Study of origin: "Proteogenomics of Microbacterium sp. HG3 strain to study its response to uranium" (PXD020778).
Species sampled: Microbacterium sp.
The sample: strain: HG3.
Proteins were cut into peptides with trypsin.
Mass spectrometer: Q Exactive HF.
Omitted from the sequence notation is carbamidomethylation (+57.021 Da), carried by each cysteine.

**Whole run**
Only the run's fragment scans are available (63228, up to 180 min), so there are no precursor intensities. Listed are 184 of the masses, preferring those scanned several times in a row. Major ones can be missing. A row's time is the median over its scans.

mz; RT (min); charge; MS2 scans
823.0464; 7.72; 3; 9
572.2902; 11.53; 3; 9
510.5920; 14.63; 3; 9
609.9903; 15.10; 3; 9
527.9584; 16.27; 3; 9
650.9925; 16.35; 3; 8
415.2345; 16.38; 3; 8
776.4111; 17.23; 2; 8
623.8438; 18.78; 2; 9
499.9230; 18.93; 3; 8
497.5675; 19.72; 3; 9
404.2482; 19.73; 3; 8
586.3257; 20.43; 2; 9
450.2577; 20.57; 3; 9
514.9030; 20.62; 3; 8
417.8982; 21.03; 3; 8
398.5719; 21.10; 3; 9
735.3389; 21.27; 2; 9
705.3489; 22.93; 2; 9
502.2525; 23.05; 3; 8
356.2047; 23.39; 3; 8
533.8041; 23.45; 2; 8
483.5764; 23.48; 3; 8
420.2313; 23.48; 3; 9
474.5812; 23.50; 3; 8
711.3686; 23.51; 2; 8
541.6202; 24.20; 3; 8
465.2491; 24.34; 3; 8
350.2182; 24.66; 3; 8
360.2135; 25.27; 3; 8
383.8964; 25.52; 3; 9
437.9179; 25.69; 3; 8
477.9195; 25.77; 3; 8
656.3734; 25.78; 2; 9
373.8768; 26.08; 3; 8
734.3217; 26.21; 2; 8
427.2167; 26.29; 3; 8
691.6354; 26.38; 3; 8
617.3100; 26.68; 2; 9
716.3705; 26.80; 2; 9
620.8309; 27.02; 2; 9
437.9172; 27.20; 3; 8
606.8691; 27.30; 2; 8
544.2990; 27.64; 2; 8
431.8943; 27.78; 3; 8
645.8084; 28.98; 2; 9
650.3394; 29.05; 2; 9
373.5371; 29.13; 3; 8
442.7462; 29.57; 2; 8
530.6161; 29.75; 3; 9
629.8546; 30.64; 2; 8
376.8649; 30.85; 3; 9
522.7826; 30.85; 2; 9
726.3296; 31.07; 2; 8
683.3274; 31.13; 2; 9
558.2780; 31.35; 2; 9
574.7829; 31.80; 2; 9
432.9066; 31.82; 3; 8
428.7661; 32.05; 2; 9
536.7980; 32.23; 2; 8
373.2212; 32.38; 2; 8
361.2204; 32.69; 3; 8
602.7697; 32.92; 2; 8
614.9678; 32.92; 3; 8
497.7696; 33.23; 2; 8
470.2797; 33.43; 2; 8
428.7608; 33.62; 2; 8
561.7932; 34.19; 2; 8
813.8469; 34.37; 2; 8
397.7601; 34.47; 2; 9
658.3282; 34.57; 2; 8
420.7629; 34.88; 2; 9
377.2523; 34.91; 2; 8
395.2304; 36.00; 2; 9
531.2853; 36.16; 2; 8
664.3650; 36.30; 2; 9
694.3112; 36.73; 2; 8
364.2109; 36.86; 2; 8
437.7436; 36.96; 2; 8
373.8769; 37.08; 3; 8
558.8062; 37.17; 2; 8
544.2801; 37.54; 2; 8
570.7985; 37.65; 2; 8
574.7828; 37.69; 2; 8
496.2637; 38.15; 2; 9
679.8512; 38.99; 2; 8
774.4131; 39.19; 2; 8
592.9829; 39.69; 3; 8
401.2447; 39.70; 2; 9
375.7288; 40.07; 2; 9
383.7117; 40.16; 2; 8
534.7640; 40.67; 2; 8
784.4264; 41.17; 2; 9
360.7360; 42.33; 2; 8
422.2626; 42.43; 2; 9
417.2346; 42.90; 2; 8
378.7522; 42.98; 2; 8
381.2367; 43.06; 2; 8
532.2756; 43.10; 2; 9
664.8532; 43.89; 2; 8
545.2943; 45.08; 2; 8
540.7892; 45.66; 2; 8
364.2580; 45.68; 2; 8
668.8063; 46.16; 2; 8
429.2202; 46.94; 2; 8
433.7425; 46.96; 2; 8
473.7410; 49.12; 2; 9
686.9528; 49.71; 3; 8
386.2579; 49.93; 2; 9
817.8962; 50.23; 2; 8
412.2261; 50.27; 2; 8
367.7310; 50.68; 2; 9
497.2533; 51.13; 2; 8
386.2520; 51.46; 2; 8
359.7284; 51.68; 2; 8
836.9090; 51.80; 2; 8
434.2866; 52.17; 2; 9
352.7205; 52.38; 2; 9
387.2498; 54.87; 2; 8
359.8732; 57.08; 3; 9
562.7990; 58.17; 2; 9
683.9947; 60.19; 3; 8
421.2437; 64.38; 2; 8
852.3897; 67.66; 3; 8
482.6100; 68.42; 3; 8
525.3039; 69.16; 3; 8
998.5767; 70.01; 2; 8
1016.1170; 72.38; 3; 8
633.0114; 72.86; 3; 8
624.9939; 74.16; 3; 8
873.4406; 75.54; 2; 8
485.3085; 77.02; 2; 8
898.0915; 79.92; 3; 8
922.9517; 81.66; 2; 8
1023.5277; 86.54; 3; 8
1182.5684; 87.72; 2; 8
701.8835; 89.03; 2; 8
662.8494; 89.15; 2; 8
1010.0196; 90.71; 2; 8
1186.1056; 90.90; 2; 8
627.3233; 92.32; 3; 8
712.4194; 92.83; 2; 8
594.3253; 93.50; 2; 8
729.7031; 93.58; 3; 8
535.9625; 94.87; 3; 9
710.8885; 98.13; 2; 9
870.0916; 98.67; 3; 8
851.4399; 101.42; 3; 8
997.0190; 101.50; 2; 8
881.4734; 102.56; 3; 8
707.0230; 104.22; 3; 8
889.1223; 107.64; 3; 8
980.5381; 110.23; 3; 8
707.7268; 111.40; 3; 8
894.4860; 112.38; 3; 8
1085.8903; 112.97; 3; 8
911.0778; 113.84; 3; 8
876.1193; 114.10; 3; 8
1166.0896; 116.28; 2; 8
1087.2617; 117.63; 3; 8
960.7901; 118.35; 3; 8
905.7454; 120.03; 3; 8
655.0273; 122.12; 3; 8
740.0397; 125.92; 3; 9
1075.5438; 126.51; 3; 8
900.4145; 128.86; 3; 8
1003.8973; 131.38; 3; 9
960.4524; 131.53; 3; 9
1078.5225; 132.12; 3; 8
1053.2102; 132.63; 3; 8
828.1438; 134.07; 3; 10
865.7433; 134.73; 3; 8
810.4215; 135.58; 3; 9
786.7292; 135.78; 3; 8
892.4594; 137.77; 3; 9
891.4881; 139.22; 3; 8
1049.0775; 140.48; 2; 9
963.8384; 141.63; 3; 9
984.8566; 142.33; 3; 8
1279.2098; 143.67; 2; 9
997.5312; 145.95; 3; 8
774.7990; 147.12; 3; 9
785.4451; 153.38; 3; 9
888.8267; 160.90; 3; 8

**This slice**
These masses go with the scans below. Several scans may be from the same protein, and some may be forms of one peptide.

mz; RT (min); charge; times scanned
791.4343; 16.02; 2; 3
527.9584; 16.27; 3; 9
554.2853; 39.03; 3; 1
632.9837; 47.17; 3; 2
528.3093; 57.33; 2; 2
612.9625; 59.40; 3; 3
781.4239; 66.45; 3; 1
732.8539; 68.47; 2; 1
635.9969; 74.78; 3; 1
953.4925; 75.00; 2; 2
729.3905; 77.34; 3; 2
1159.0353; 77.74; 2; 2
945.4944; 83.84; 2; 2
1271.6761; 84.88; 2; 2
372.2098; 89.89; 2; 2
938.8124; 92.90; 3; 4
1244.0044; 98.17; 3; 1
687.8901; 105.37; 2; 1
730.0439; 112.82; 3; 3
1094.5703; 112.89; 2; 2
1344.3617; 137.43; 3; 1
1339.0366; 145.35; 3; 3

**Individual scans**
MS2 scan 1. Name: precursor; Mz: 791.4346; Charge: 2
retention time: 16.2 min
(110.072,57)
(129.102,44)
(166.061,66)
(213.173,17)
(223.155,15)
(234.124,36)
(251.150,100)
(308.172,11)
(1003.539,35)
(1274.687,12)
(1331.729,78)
Putative peptide: IHGSALGADELAATKK
Posterior probability: 0.60
Competing matches: n/a
Identified fragments: 251.150 = b(2) | 1331.729 = y(14) | 110.072 = Imm-H | 129.102 = y(1)-H2O | 1003.539 = y(10) | 223.155 = a(2) | 1274.687 = y(13) | 308.172 = b(3)

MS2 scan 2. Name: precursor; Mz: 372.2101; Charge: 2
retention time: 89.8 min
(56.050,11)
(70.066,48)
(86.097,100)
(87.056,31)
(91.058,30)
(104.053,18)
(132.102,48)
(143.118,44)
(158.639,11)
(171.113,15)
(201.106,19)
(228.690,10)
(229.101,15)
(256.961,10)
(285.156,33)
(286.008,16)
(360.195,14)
Putative peptide: GLNVPML
Posterior probability: 0.90
Competing matches: n/a
Source protein: Urocanate hydratase (hutU, A0AAJ6ANV2, Microbacterium maritypicum)
Identified fragments: 86.097 = Imm-L/I | 70.066 = Imm-P | 132.102 = y(1) | 143.118 = a(2) | 285.156 = b(3) | 87.056 = Imm-N | 201.106 = internal PM-CO | 104.053 = Imm-M | 229.101 = internal PM | 171.113 = b(2) | 360.195 = y(3)

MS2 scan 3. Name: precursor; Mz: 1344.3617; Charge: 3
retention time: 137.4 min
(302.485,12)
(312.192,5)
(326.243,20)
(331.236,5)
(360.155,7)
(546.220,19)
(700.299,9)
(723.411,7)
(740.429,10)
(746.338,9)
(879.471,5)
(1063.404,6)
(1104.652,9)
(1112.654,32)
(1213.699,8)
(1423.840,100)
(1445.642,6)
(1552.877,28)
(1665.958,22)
Putative peptide: VILVNSNPATIM[+15.9949]TDPDFADATYIEPITPEVIETIIAK
Posterior probability: 0.60
Competing matches: n/a
Identified fragments: 1423.840 = y(13) | 1112.654 = y(10) | 1552.877 = y(14) | 1665.958 = y(15) | 326.243 = b(3) | 546.220 = internal PDFAD | 740.429 = b(7) | 1104.652 = b(11)-H2O | 1213.699 = y(11) | 360.155 = internal PDF | 331.236 = y(3) | 312.192 = internal PIT

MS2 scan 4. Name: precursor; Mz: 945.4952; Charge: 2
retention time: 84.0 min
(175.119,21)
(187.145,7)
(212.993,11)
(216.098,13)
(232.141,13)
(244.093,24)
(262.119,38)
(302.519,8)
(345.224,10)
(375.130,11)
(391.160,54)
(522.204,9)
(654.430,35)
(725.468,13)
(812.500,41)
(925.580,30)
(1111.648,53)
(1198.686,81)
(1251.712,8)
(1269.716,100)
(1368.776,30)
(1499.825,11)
Putative peptide: FNEMVASGELSAPIVIGR
Posterior probability: 0.99
Competing matches: n/a
Source protein: Urocanate hydratase (hutU, A0AAJ6ANV2, Microbacterium maritypicum)
Identified fragments: 1269.716 = y(13) | 1198.686 = y(12) | 391.160 = b(3) | 1111.648 = y(11) | 812.500 = y(8) | 262.119 = b(2) | 654.430 = y(6) | 925.580 = y(9) | 1368.776 = y(14) | 244.093 = internal NE | 175.119 = y(1) | 725.468 = y(7) | 216.098 = internal ASG | 232.141 = y(2) | 375.130 = internal NEM | 1499.825 = y(15) | 345.224 = y(3) | 522.204 = b(4) | 1251.712 = y(13)-H2O

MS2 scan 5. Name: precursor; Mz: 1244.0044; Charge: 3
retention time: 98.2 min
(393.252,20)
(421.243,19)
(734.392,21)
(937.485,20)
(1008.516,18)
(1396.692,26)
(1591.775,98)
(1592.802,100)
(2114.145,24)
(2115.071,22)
Putative peptide: QPLVANQLQLSITHAPIIAQPVAANMAGYDQSLVR as its M+2 isotope
Posterior probability: 0.35
Competing matches: QPLVAN[+0.9840]QLQLSITHAPIIAQPVAANMAGYDQSLVR as its M+1 isotope (0.10); QPLVANQLQLSITHAPIIAQ[+0.9840]PVAANMAGYDQSLVR as its M+1 isotope (0.05)
Identified fragments (first sequence): 1591.775 = y(15) | 2114.145 = y(20) | 734.392 = b(7)-NH3 | 937.485 = y(8) | 421.243 = b(4)-NH3 | 1008.516 = y(9)

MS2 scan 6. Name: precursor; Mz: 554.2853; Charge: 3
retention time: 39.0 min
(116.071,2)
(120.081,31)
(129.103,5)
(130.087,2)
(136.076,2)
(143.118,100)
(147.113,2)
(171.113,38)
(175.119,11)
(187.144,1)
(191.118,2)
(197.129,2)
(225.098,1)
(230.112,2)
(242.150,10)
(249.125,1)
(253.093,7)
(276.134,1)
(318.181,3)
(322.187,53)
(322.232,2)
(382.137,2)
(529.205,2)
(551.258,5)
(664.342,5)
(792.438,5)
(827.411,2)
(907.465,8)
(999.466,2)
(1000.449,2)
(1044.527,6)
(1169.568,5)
Putative peptide: AVAVFEHDKINDFR
Posterior probability: 0.99
Competing matches: n/a
Identified fragments: 143.118 = a(2) | 322.187 = y(2) | 171.113 = b(2) | 120.081 = Imm-F | 175.119 = y(1) | 242.150 = b(3) | 907.465 = y(7) | 253.093 = internal HD | 1044.527 = y(8) | 664.342 = y(5) | 551.258 = y(4) | 792.438 = y(6) | 318.181 = internal AVF | 529.205 = internal FEHD | 382.137 = internal EHD | 276.134 = y(4) 2+ | 225.098 = internal HD-CO

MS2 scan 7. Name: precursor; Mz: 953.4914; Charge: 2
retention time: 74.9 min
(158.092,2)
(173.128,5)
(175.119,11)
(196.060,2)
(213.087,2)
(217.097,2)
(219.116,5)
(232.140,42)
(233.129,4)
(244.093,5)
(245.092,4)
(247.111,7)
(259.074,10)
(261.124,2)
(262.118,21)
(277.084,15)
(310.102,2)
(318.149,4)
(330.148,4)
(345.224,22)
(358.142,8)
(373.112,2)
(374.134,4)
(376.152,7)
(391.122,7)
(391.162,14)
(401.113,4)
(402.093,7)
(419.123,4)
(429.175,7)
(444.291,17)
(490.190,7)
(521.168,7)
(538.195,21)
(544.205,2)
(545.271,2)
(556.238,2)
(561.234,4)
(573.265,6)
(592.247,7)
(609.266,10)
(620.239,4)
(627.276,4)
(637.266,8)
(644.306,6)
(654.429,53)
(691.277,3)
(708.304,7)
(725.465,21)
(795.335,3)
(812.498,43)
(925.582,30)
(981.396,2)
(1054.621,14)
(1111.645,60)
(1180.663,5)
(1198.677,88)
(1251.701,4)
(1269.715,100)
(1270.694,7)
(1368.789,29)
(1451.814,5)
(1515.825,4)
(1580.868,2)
Compared with scan 4, this peptide measures about 15.99 Da heavier. Shared peaks include scan 4's y(6), y(7), y(8), y(9), y(11), y(12), y(13) and y(14). Moved by the same mass: that scan's b(4) to 538.195, y(15) to 1515.825.
Putative peptide: FNEM[+15.9949]VASGELSAPIVIGR
Posterior probability: 0.99
Competing matches: n/a
Source protein: Urocanate hydratase (hutU, A0AAJ6ANV2, Microbacterium maritypicum)
Identified fragments: 1269.715 = y(13) | 1198.677 = y(12) | 1111.645 = y(11) | 654.429 = y(6) | 812.498 = y(8) | 232.140 = y(2) | 925.582 = y(9) | 1368.789 = y(14) | 345.224 = y(3) | 725.465 = y(7) | 262.118 = b(2) | 538.195 = b(4) | 444.291 = y(4) | 277.084 = internal EM[+15.9949] | 391.162 = b(3) | 1054.621 = y(10) | 175.119 = y(1) | 609.266 = a(5) | 259.074 = internal EM[+15.9949]-H2O | 358.142 = internal EM[+15.9949]V-H2O | 637.266 = b(5) | 521.168 = b(4)-NH3 | 376.152 = internal EM[+15.9949]V | 708.304 = b(6) | 247.111 = internal M[+15.9949]V | 573.265 = b(5)-CH4SO | 644.306 = b(6)-CH4SO | 244.093 = internal NE | 1451.814 = y(15)-CH4SO | 1180.663 = y(12)-H2O | 219.116 = internal M[+15.9949]V-CO | 374.134 = b(3)-NH3 | 1515.825 = y(15) | 318.149 = internal M[+15.9949]VA | 1251.701 = y(13)-H2O | 245.092 = b(2)-NH3 | 620.239 = b(5)-NH3 | 691.277 = b(6)-NH3 | 795.335 = b(7) | 981.396 = b(9) | 158.092 = y(1)-NH3 | 1580.868 = y(16)-CH4SO

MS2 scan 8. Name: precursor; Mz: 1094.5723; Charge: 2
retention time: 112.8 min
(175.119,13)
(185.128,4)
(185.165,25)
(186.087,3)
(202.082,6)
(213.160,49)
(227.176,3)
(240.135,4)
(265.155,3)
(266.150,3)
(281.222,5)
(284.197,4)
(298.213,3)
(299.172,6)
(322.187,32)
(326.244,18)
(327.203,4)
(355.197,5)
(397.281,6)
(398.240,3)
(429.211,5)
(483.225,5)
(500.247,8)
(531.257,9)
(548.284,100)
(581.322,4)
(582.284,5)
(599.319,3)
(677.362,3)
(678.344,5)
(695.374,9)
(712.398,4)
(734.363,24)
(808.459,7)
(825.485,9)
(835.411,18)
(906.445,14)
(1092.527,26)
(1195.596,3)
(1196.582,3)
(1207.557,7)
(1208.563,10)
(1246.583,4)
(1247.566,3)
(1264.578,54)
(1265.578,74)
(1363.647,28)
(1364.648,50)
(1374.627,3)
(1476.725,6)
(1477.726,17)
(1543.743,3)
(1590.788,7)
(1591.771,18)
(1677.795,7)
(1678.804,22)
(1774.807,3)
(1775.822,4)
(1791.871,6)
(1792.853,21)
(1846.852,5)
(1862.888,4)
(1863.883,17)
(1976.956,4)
Putative peptide: VLIANSNLVGDWATWPEFR
Posterior probability: 0.85
Competing matches: VLLANSNLVGDWATWPEFR (0.05)
Source protein: a variant or close relative of Urocanate hydratase (hutU, A0AAJ6ANV2, Microbacterium maritypicum)
Identified fragments (first sequence): 548.284 = y(4) | 1265.578 = y(10) isotope | 1264.578 = y(10) | 213.160 = b(2) | 322.187 = y(2) | 1363.647 = y(11) | 1092.527 = y(8) | 185.165 = a(2) | 734.363 = y(5) | 326.244 = b(3) | 835.411 = y(6) | 906.445 = y(7) | 175.119 = y(1) | 1208.563 = y(9) isotope | 695.374 = b(7)-NH3 | 825.485 = b(8) | 531.257 = y(4)-NH3 | 1677.795 = y(14) | 808.459 = b(8)-NH3 | 1207.557 = y(9) | 202.082 = internal NS | 299.172 = internal IAN | 397.281 = b(4) | 1476.725 = y(12) | 429.211 = internal NSNL | 712.398 = b(7) | 1775.822 = y(15)-NH3 isotope | 185.128 = internal IA | 327.203 = internal NLV | 1862.888 = y(16) | 227.176 = internal LI | 1774.807 = y(15)-NH3 | 298.213 = internal LIA | 186.087 = internal AN

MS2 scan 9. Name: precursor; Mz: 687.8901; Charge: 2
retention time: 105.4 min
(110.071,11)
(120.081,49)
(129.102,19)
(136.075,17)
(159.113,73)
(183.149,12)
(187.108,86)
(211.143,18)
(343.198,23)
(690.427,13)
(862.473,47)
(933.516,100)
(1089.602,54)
Putative peptide: SVVGVAGDLFAALR
Posterior probability: 0.90
Competing matches: n/a
Identified fragments: 933.516 = y(9) | 187.108 = b(2) | 159.113 = a(2) | 1089.602 = y(11) | 120.081 = Imm-F | 862.473 = y(8) | 343.198 = b(4) | 690.427 = y(6)

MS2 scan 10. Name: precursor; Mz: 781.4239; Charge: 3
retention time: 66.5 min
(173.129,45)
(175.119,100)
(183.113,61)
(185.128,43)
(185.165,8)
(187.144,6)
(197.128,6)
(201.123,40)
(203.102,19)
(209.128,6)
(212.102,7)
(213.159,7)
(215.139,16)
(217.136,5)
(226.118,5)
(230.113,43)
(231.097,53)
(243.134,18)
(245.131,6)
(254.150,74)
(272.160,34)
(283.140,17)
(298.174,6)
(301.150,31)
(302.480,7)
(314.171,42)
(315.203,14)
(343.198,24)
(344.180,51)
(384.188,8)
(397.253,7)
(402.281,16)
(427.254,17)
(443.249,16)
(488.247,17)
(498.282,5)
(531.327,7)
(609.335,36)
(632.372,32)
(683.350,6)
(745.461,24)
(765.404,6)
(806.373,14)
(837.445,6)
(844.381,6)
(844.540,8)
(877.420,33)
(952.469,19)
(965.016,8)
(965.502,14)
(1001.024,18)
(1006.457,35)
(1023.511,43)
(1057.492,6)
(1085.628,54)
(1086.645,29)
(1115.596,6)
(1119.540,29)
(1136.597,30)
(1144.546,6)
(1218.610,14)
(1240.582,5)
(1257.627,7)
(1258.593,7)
Putative peptide: LSAAATWLGDRDPGSVLTEVKR
Posterior probability: 0.99
Competing matches: n/a
Source protein: Uncharacterized protein (MLI01_31970, A0A4Y4BC04, Microbacterium maritypicum)
Identified fragments: 175.119 = y(1) | 254.150 = b(3)-H2O | 183.113 = b(2)-H2O | 1085.628 = y(10) | 344.180 = internal LTE | 173.129 = a(2) | 230.113 = internal SAA | 201.123 = b(2) | 272.160 = b(3) | 632.372 = y(5) | 301.150 = internal SAAA | 745.461 = y(6) | 343.198 = b(4) | 402.281 = y(3) | 443.249 = internal VLTE | 315.203 = a(4) | 844.540 = y(7) | 965.016 = y(17) 2+ | 212.102 = internal SAA-H2O | 1257.627 = b(12) | 531.327 = y(4) | 683.350 = b(7)-H2O | 1240.582 = b(12)-NH3
Probable co-eluting peptide: ALEILADEVPDHLK, charge 2, m/z 781.92; its peaks: 185.128 = b(2) | 314.171 = b(3) | 397.253 = y(3) | 427.254 = b(4) | 609.335 = y(5) | 837.445 = y(7) | 952.469 = y(8) | 1023.511 = y(9) | 1136.597 = y(10)

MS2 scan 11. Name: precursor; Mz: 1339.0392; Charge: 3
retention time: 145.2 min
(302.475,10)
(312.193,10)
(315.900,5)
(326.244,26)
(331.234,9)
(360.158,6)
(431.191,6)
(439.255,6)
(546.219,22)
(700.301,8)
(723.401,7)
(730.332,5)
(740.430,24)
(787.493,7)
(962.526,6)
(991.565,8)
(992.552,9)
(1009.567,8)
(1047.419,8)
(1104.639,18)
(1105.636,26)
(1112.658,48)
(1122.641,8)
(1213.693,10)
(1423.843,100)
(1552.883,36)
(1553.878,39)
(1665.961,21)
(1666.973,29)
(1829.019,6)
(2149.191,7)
Putative peptide: VILVNSNPATIMTDPDFADATYIEPITPEVIETIIAK
Posterior probability: 0.90
Competing matches: n/a
Identified fragments: 1423.843 = y(13) | 1112.658 = y(10) | 1553.878 = y(14) isotope | 1552.883 = y(14) | 1666.973 = y(15) isotope | 1105.636 = b(11)-NH3 | 326.244 = b(3) | 740.430 = b(7) | 546.219 = internal PDFAD | 1665.961 = y(15) | 1104.639 = b(11)-H2O | 312.193 = internal PIT | 1213.693 = y(11) | 992.552 = b(10)-NH3 | 331.234 = y(3) | 1009.567 = b(10) | 991.565 = b(10)-H2O | 1122.641 = b(11) | 723.401 = b(7)-NH3 | 787.493 = y(7) | 1829.019 = y(16) | 431.191 = internal PDFA | 360.158 = internal PDF | 439.255 = internal PEVI

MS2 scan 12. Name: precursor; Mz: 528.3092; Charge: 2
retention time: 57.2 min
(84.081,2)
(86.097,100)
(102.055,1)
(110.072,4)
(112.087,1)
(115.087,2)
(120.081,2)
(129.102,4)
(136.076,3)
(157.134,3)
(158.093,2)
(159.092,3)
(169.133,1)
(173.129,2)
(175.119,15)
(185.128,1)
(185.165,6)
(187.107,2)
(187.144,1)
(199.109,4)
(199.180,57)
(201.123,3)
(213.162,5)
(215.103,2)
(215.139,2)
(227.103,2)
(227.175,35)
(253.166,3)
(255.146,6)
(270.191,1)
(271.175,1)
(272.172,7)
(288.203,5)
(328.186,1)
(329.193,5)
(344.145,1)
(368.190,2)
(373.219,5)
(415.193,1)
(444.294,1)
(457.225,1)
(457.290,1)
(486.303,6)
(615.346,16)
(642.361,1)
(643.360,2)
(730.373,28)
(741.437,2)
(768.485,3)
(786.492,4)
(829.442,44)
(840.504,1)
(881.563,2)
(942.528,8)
Putative peptide: ILVDELTPR
Posterior probability: 0.99
Competing matches: n/a
Source protein: Signal peptidase I (lepB, A0ACD4B1G5, Microbacterium maritypicum)
Identified fragments: 86.097 = Imm-L/I | 199.180 = a(2) | 829.442 = y(7) | 227.175 = b(2) | 730.373 = y(6) | 615.346 = y(5) | 175.119 = y(1) | 942.528 = y(8) | 272.172 = y(2) | 185.165 = internal LV-CO | 486.303 = y(4) | 255.146 = y(2)-NH3 | 373.219 = y(3) | 213.162 = internal LV | 199.109 = internal TP | 215.103 = internal VD | 158.093 = y(1)-NH3 | 187.107 = internal VD-CO | 215.139 = internal LT | 102.055 = Imm-E | 187.144 = internal LT-CO | 328.186 = internal LVD | 344.145 = internal VDE | 112.087 = Imm-R-NH3

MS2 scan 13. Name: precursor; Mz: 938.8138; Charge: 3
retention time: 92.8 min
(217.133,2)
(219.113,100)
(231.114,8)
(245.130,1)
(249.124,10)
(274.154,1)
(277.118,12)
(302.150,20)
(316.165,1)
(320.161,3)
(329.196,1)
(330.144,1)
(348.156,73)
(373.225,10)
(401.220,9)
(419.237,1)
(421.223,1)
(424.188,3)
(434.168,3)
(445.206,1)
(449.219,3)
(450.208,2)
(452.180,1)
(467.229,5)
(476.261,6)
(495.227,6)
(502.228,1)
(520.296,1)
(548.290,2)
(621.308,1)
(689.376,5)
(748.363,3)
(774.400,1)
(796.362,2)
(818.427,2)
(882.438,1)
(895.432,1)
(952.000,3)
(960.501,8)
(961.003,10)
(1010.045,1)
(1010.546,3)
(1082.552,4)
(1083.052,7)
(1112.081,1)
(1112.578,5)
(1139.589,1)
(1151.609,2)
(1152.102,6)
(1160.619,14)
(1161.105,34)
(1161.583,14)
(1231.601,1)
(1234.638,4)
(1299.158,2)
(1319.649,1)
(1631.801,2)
Putative peptide: AFEFPGFVPAYIRPQFEEGRGPFR
Posterior probability: 0.90
Competing matches: n/a
Source protein: Urocanate hydratase (hutU, A0AAJ6ANV2, Microbacterium maritypicum)
Identified fragments: 219.113 = b(2) | 348.156 = b(3) | 302.150 = internal FPG | 1160.619 = y(20) 2+ | 1161.583 = b(20)-NH3 2+ | 277.118 = internal FE | 249.124 = internal FE-CO | 961.003 = y(16) 2+ isotope | 401.220 = internal PGFV | 960.501 = y(16) 2+ | 476.261 = y(4) | 1152.102 = y(20)-NH3 2+ | 495.227 = b(4) | 689.376 = y(6) | 467.229 = a(4) | 424.188 = internal FEF | 320.161 = a(3) | 449.219 = internal FPGF | 1010.546 = y(17) 2+ isotope | 952.000 = y(16)-NH3 2+ | 1151.609 = y(20)-H2O 2+ | 217.133 = internal FP-CO | 818.427 = y(7) | 796.362 = b(7) | 330.144 = b(3)-H2O | 419.237 = y(3) | 1319.649 = y(11) | 1010.045 = y(17) 2+ | 1112.081 = y(19) 2+ | 245.130 = internal FP | 502.228 = internal PQFE | 895.432 = b(8)

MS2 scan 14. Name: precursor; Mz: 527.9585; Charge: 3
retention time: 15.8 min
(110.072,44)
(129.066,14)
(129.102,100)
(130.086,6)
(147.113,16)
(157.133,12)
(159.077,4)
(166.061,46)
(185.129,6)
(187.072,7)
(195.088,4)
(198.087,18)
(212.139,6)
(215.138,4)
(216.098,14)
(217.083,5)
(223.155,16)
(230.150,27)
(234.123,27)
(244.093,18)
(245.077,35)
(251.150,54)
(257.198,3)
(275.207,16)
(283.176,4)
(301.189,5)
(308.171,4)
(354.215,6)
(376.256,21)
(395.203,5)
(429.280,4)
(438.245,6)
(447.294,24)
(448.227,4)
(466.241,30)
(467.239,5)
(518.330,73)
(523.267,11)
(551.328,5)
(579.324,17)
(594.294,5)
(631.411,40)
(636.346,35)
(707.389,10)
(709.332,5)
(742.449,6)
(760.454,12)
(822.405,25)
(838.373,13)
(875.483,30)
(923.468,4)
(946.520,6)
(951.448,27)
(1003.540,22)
Putative peptide: IHGSALGADELAATKK
Posterior probability: 0.99
Competing matches: n/a
Identified fragments: 129.102 = y(1)-H2O | 518.330 = y(5) | 251.150 = b(2) | 110.072 = Imm-H | 631.411 = y(6) | 636.346 = b(7) | 245.077 = internal DE | 875.483 = y(8) | 466.241 = b(5) | 951.448 = b(10) | 230.150 = internal TK | 822.405 = b(9) | 447.294 = y(4) | 1003.540 = y(10) | 376.256 = y(3) | 198.087 = internal GSA-H2O | 244.093 = internal GAD | 579.324 = b(6) | 223.155 = a(2) | 147.113 = y(1) | 275.207 = y(2) | 216.098 = internal GSA | 129.066 = internal GA | 760.454 = y(7) | 157.133 = internal AL-CO | 707.389 = b(8) | 187.072 = internal AD | 438.245 = y(8) 2+ | 185.129 = internal AL | 742.449 = y(7)-H2O | 212.139 = internal TK-H2O | 130.086 = y(1)-NH3 | 946.520 = y(9) | 395.203 = b(4) | 551.328 = a(6) | 301.189 = internal ATK | 217.083 = internal DE-CO | 429.280 = y(4)-H2O | 195.088 = internal HG | 159.077 = internal SA | 308.171 = b(3) | 448.227 = b(5)-H2O | 283.176 = internal ATK-H2O | 257.198 = y(2)-H2O

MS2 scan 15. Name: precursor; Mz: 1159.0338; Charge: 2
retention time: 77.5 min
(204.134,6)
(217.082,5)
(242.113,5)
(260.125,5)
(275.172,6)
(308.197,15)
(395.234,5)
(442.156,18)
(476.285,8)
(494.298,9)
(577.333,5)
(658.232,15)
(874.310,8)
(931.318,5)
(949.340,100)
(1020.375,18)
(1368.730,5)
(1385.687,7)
Putative peptide: TSAASPPLSVTITAAPGDGDTDTDG
Posterior probability: 0.60
Competing matches: n/a
Identified fragments: 949.340 = y(10) | 442.156 = internal PGDGD | 1020.375 = y(11) | 308.197 = internal PPL | 494.298 = internal PPLSV | 931.318 = y(10)-H2O | 1368.730 = b(15) | 242.113 = b(3)-H2O | 217.082 = internal DT | 260.125 = b(3)

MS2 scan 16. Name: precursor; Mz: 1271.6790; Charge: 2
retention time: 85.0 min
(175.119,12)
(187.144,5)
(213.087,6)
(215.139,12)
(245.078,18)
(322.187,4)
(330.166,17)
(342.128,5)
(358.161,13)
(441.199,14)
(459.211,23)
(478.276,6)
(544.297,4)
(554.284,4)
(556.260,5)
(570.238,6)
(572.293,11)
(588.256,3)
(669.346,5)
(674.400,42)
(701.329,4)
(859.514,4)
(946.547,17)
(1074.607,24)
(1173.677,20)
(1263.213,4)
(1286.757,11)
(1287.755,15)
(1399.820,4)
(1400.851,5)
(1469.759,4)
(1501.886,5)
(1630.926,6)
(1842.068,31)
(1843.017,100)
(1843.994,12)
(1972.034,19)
Putative peptide: TLDELEPDETLLVQSGKPVGVFR
Posterior probability: 0.99
Competing matches: n/a
Source protein: Urocanate hydratase (hutU, A0AAJ6ANV2, Microbacterium maritypicum)
Identified fragments: 674.400 = y(6) | 1074.607 = y(10) | 459.211 = b(4) | 1173.677 = y(11) | 245.078 = internal DE | 330.166 = b(3) | 946.547 = y(9) | 1287.755 = y(12) isotope | 441.199 = b(4)-H2O | 358.161 = internal LDE | 175.119 = y(1) | 215.139 = b(2) | 1286.757 = y(12) | 572.293 = b(5) | 213.087 = internal PD | 478.276 = y(4) | 342.128 = internal EPD | 556.260 = internal PDETL | 187.144 = a(2) | 669.346 = internal PDETLL | 859.514 = y(8) | 322.187 = y(2) | 554.284 = b(5)-H2O | 544.297 = a(5) | 701.329 = b(6)

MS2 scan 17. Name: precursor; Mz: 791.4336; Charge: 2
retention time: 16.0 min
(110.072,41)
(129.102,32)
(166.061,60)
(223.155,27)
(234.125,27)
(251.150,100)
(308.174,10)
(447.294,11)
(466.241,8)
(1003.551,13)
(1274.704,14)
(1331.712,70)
The same neutral mass as scan 14, at another charge and at about the same time. Shared peaks include that scan's b(2), b(3), b(5), y(4) and y(10).
Putative peptide: IHGSALGADELAATKK
Posterior probability: 0.90
Competing matches: n/a
Identified fragments: 251.150 = b(2) | 1331.712 = y(14) | 110.072 = Imm-H | 129.102 = y(1)-H2O | 223.155 = a(2) | 1274.704 = y(13) | 1003.551 = y(10) | 447.294 = y(4) | 308.174 = b(3) | 466.241 = b(5)

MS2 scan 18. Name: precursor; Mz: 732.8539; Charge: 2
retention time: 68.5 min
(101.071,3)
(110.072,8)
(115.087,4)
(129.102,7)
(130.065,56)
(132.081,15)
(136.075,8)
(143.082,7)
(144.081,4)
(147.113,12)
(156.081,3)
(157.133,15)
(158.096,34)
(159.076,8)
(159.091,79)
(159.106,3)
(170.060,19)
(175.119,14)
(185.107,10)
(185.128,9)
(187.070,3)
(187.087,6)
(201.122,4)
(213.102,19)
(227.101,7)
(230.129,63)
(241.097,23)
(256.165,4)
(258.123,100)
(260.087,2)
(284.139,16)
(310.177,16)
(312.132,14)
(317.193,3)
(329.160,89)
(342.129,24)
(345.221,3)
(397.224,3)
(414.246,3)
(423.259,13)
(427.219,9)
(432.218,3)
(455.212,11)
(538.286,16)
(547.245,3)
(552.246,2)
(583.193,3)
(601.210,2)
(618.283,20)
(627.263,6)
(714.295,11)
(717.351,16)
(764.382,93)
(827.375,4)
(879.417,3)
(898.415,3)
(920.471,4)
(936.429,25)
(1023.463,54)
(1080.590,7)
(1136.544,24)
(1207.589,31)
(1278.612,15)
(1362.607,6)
Putative peptide: WAALSGDPEDIYK
Posterior probability: 0.99
Competing matches: n/a
Source protein: Urocanate hydratase (hutU, A0AAJ6ANV2, Microbacterium maritypicum)
Identified fragments: 258.123 = b(2) | 764.382 = y(6) | 329.160 = b(3) | 159.091 = Imm-W | 230.129 = a(2) | 1023.463 = y(9) | 1207.589 = y(11) | 936.429 = y(8) | 1136.544 = y(10) | 342.129 = internal DPE | 538.286 = y(4) | 310.177 = y(2) | 157.133 = internal AL-CO | 1278.612 = y(12) | 423.259 = y(3) | 147.113 = y(1) | 455.212 = internal PEDI | 185.128 = internal AL | 136.075 = Imm-Y | 129.102 = y(1)-H2O | 227.101 = internal PE | 143.082 = internal AA | 201.122 = internal LS | 115.087 = internal AA-CO | 256.165 = internal AAL | 260.087 = internal SGD

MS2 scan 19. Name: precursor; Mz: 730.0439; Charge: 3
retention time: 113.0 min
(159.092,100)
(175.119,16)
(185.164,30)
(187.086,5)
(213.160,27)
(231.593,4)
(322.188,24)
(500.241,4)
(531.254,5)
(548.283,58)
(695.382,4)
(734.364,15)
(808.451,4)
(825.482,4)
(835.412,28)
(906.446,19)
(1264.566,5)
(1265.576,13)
Same neutral mass as scan 8, at another charge and at about the same time. Shared peaks include that scan's b(8), y(1), y(2), y(4), y(5), y(6), y(7) and y(10).
Putative peptide: VLIANSNLVGDWATWPEFR
Posterior probability: 0.90
Competing matches: VLLANSNLVGDWATWPEFR (0.05)
Source protein: a variant or close relative of Urocanate hydratase (hutU, A0AAJ6ANV2, Microbacterium maritypicum)
Identified fragments (first sequence): 159.092 = Imm-W | 548.283 = y(4) | 185.164 = a(2) | 835.412 = y(6) | 213.160 = b(2) | 322.188 = y(2) | 906.446 = y(7) | 175.119 = y(1) | 734.364 = y(5) | 1264.566 = y(10) | 531.254 = y(4)-NH3 | 825.482 = b(8) | 808.451 = b(8)-NH3

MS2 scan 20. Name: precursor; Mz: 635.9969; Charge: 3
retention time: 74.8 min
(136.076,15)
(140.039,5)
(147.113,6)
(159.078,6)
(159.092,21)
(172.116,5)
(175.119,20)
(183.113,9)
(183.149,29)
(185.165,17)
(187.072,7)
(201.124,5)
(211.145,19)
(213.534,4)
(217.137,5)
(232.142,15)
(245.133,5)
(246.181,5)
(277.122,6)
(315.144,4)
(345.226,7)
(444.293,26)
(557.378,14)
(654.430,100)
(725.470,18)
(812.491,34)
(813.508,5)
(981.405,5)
The same neutral mass as scan 7, at another charge and at about the same time. The peaks in common include scan 7's b(9), y(1), y(2), y(3), y(4), y(6), y(7) and y(8).
Putative peptide: FNEM[+15.9949]VASGELSAPIVIGR
Posterior probability: 0.99
Competing matches: n/a
Source protein: Urocanate hydratase (hutU, A0AAJ6ANV2, Microbacterium maritypicum)
Identified fragments: 654.430 = y(6) | 812.491 = y(8) | 183.149 = internal PI-CO | 444.293 = y(4) | 175.119 = y(1) | 211.145 = internal PI | 725.470 = y(7) | 232.142 = y(2) | 557.378 = y(5) | 183.113 = internal LS-H2O | 187.072 = internal GE | 345.226 = y(3) | 159.078 = internal AS | 981.405 = b(9) | 201.124 = internal LS

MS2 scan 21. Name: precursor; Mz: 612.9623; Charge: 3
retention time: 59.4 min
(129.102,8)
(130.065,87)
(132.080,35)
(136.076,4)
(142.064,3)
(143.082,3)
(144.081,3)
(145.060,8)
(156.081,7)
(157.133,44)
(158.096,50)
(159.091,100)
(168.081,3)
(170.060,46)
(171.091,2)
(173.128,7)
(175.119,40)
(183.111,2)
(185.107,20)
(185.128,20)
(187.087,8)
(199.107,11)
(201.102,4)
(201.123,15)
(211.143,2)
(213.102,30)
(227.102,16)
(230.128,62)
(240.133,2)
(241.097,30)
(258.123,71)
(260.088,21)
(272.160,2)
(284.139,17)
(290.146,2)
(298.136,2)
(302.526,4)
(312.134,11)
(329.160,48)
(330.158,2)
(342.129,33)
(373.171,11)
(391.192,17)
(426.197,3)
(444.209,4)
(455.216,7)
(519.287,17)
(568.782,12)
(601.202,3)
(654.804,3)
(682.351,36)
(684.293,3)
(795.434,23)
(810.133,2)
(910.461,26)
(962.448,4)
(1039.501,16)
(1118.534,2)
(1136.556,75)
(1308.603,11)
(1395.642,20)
Relative to scan 18, the neutral mass is about 372.17 Da heavier. Recurring here: scan 18's b(2) and b(3). Moved by the same mass: scan 18's y(1) to 519.287 (y(4) here), y(2) to 682.351 (y(5) here), y(3) to 795.434 (y(6) here), y(4) to 910.461 (y(7) here), y(6) to 1136.556 (y(9) here).
Putative peptide: WAALSGDPEDIYKTDR
Posterior probability: 0.99
Competing matches: n/a
Source protein: Urocanate hydratase (hutU, A0AAJ6ANV2, Microbacterium maritypicum)
Identified fragments: 159.091 = Imm-W | 1136.556 = y(9) | 258.123 = b(2) | 230.128 = a(2) | 329.160 = b(3) | 157.133 = internal AL-CO | 175.119 = y(1) | 682.351 = y(5) | 342.129 = internal DPE | 910.461 = y(7) | 795.434 = y(6) | 260.088 = internal SGD | 1395.642 = y(12) | 185.128 = internal AL | 391.192 = y(3) | 519.287 = y(4) | 227.102 = internal PE | 1039.501 = y(8) | 201.123 = internal LS | 568.782 = y(9) 2+ | 373.171 = internal LSGD | 1308.603 = y(11) | 199.107 = internal PE-CO | 145.060 = internal SG | 455.216 = internal PEDI | 173.128 = internal LS-CO | 136.076 = Imm-Y | 143.082 = internal AA | 654.804 = y(11) 2+ | 290.146 = y(2) | 272.160 = internal ALS | 183.111 = internal LS-H2O

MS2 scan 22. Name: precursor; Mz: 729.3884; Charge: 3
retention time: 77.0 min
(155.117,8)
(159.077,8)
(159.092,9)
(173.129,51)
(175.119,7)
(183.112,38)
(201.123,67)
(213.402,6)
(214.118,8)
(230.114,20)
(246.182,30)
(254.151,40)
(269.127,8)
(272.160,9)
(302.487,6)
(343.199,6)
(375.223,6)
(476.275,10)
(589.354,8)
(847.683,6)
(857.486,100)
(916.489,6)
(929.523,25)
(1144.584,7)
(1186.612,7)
Relative to scan 10, the neutral mass is about 156.11 Da lighter. The peaks in common include that scan's b(2), b(3) and b(4). Shifted by that mass: that scan's y(3) to 246.182 (y(2) here), y(4) to 375.223 (y(3) here), y(5) to 476.275 (y(4) here), y(6) to 589.354 (y(5) here), y(10) to 929.523 (y(9) here).
Putative peptide: LSAAATWLGDRDPGSVLTEVK
Posterior probability: 0.90
Competing matches: n/a
Source protein: Uncharacterized protein (MLI01_31970, A0A4Y4BC04, Microbacterium maritypicum)
Identified fragments: 201.123 = b(2) | 173.129 = a(2) | 254.151 = b(3)-H2O | 183.112 = b(2)-H2O | 246.182 = y(2) | 929.523 = y(9) | 230.114 = internal SAA | 476.275 = y(4) | 159.092 = Imm-W | 272.160 = b(3) | 159.077 = internal SA | 214.118 = internal AAA | 589.354 = y(5) | 375.223 = y(3) | 343.199 = b(4)

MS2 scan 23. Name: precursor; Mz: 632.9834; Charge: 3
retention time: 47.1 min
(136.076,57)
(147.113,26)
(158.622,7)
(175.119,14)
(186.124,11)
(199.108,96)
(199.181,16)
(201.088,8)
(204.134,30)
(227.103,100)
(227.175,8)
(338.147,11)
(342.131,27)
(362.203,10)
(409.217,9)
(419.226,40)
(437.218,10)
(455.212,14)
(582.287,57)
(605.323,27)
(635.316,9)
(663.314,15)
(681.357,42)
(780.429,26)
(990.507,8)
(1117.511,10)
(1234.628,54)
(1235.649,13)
Putative peptide: PEVAEHPEDLVVYGGTGK
Posterior probability: 0.99
Competing matches: n/a
Source protein: Urocanate hydratase (hutU, A0AAJ6ANV2, Microbacterium maritypicum)
Identified fragments: 227.103 = b(2) | 199.108 = a(2) | 136.076 = Imm-Y | 582.287 = y(6) | 1234.628 = y(12) | 681.357 = y(7) | 419.226 = y(5) | 204.134 = y(2) | 342.131 = internal PED | 780.429 = y(8) | 147.113 = y(1) | 663.314 = b(6) | 455.212 = internal PEDL | 338.147 = internal AEH | 186.124 = y(2)-H2O | 1117.511 = b(10) | 362.203 = y(4) | 635.316 = a(6) | 201.088 = internal AE

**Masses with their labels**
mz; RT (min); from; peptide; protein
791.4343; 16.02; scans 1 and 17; IHGSALGADELAATKK; -
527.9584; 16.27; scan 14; IHGSALGADELAATKK; -
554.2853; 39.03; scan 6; AVAVFEHDKINDFR; -
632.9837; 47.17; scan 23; PEVAEHPEDLVVYGGTGK; hutU
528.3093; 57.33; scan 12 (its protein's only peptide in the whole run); ILVDELTPR; lepB (rests on one peptide)
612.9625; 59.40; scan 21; WAALSGDPEDIYKTDR; hutU
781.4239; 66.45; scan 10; LSAAATWLGDRDPGSVLTEVKR; Uncharacterized protein (A0A4Y4BC04)
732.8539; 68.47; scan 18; WAALSGDPEDIYK; hutU
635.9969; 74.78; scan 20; FNEM[+15.9949]VASGELSAPIVIGR; hutU
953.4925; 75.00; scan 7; FNEM[+15.9949]VASGELSAPIVIGR; hutU
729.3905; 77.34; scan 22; LSAAATWLGDRDPGSVLTEVK; Uncharacterized protein (A0A4Y4BC04)
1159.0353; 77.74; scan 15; TSAASPPLSVTITAAPGDGDTDTDG (uncertain); -
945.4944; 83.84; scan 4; FNEMVASGELSAPIVIGR; hutU
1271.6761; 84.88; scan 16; TLDELEPDETLLVQSGKPVGVFR; hutU
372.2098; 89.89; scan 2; GLNVPML; hutU
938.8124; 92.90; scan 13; AFEFPGFVPAYIRPQFEEGRGPFR; hutU
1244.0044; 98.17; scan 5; QPLVANQLQLSITHAPIIAQPVAANMAGYDQSLVR as its M+2 isotope (only a guess); -
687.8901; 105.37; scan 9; SVVGVAGDLFAALR; -
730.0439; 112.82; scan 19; VLIANSNLVGDWATWPEFR; a variant or close relative of hutU
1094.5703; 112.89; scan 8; VLIANSNLVGDWATWPEFR; a variant or close relative of hutU
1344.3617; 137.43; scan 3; VILVNSNPATIM[+15.9949]TDPDFADATYIEPITPEVIETIIAK (uncertain); -
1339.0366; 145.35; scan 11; VILVNSNPATIMTDPDFADATYIEPITPEVIETIIAK; -

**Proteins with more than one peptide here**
- Scans 2, 4, 7, 8, 13, 16, 18, 19, 20, 21 and 23: 8 peptides of Urocanate hydratase (hutU, A0AAJ6ANV2, Microbacterium maritypicum) or of its close relatives.
- Scans 10 and 22: 2 peptides of Uncharacterized protein (MLI01_31970, A0A4Y4BC04, Microbacterium maritypicum). These scans cover residues 121-142 of its 231 residues.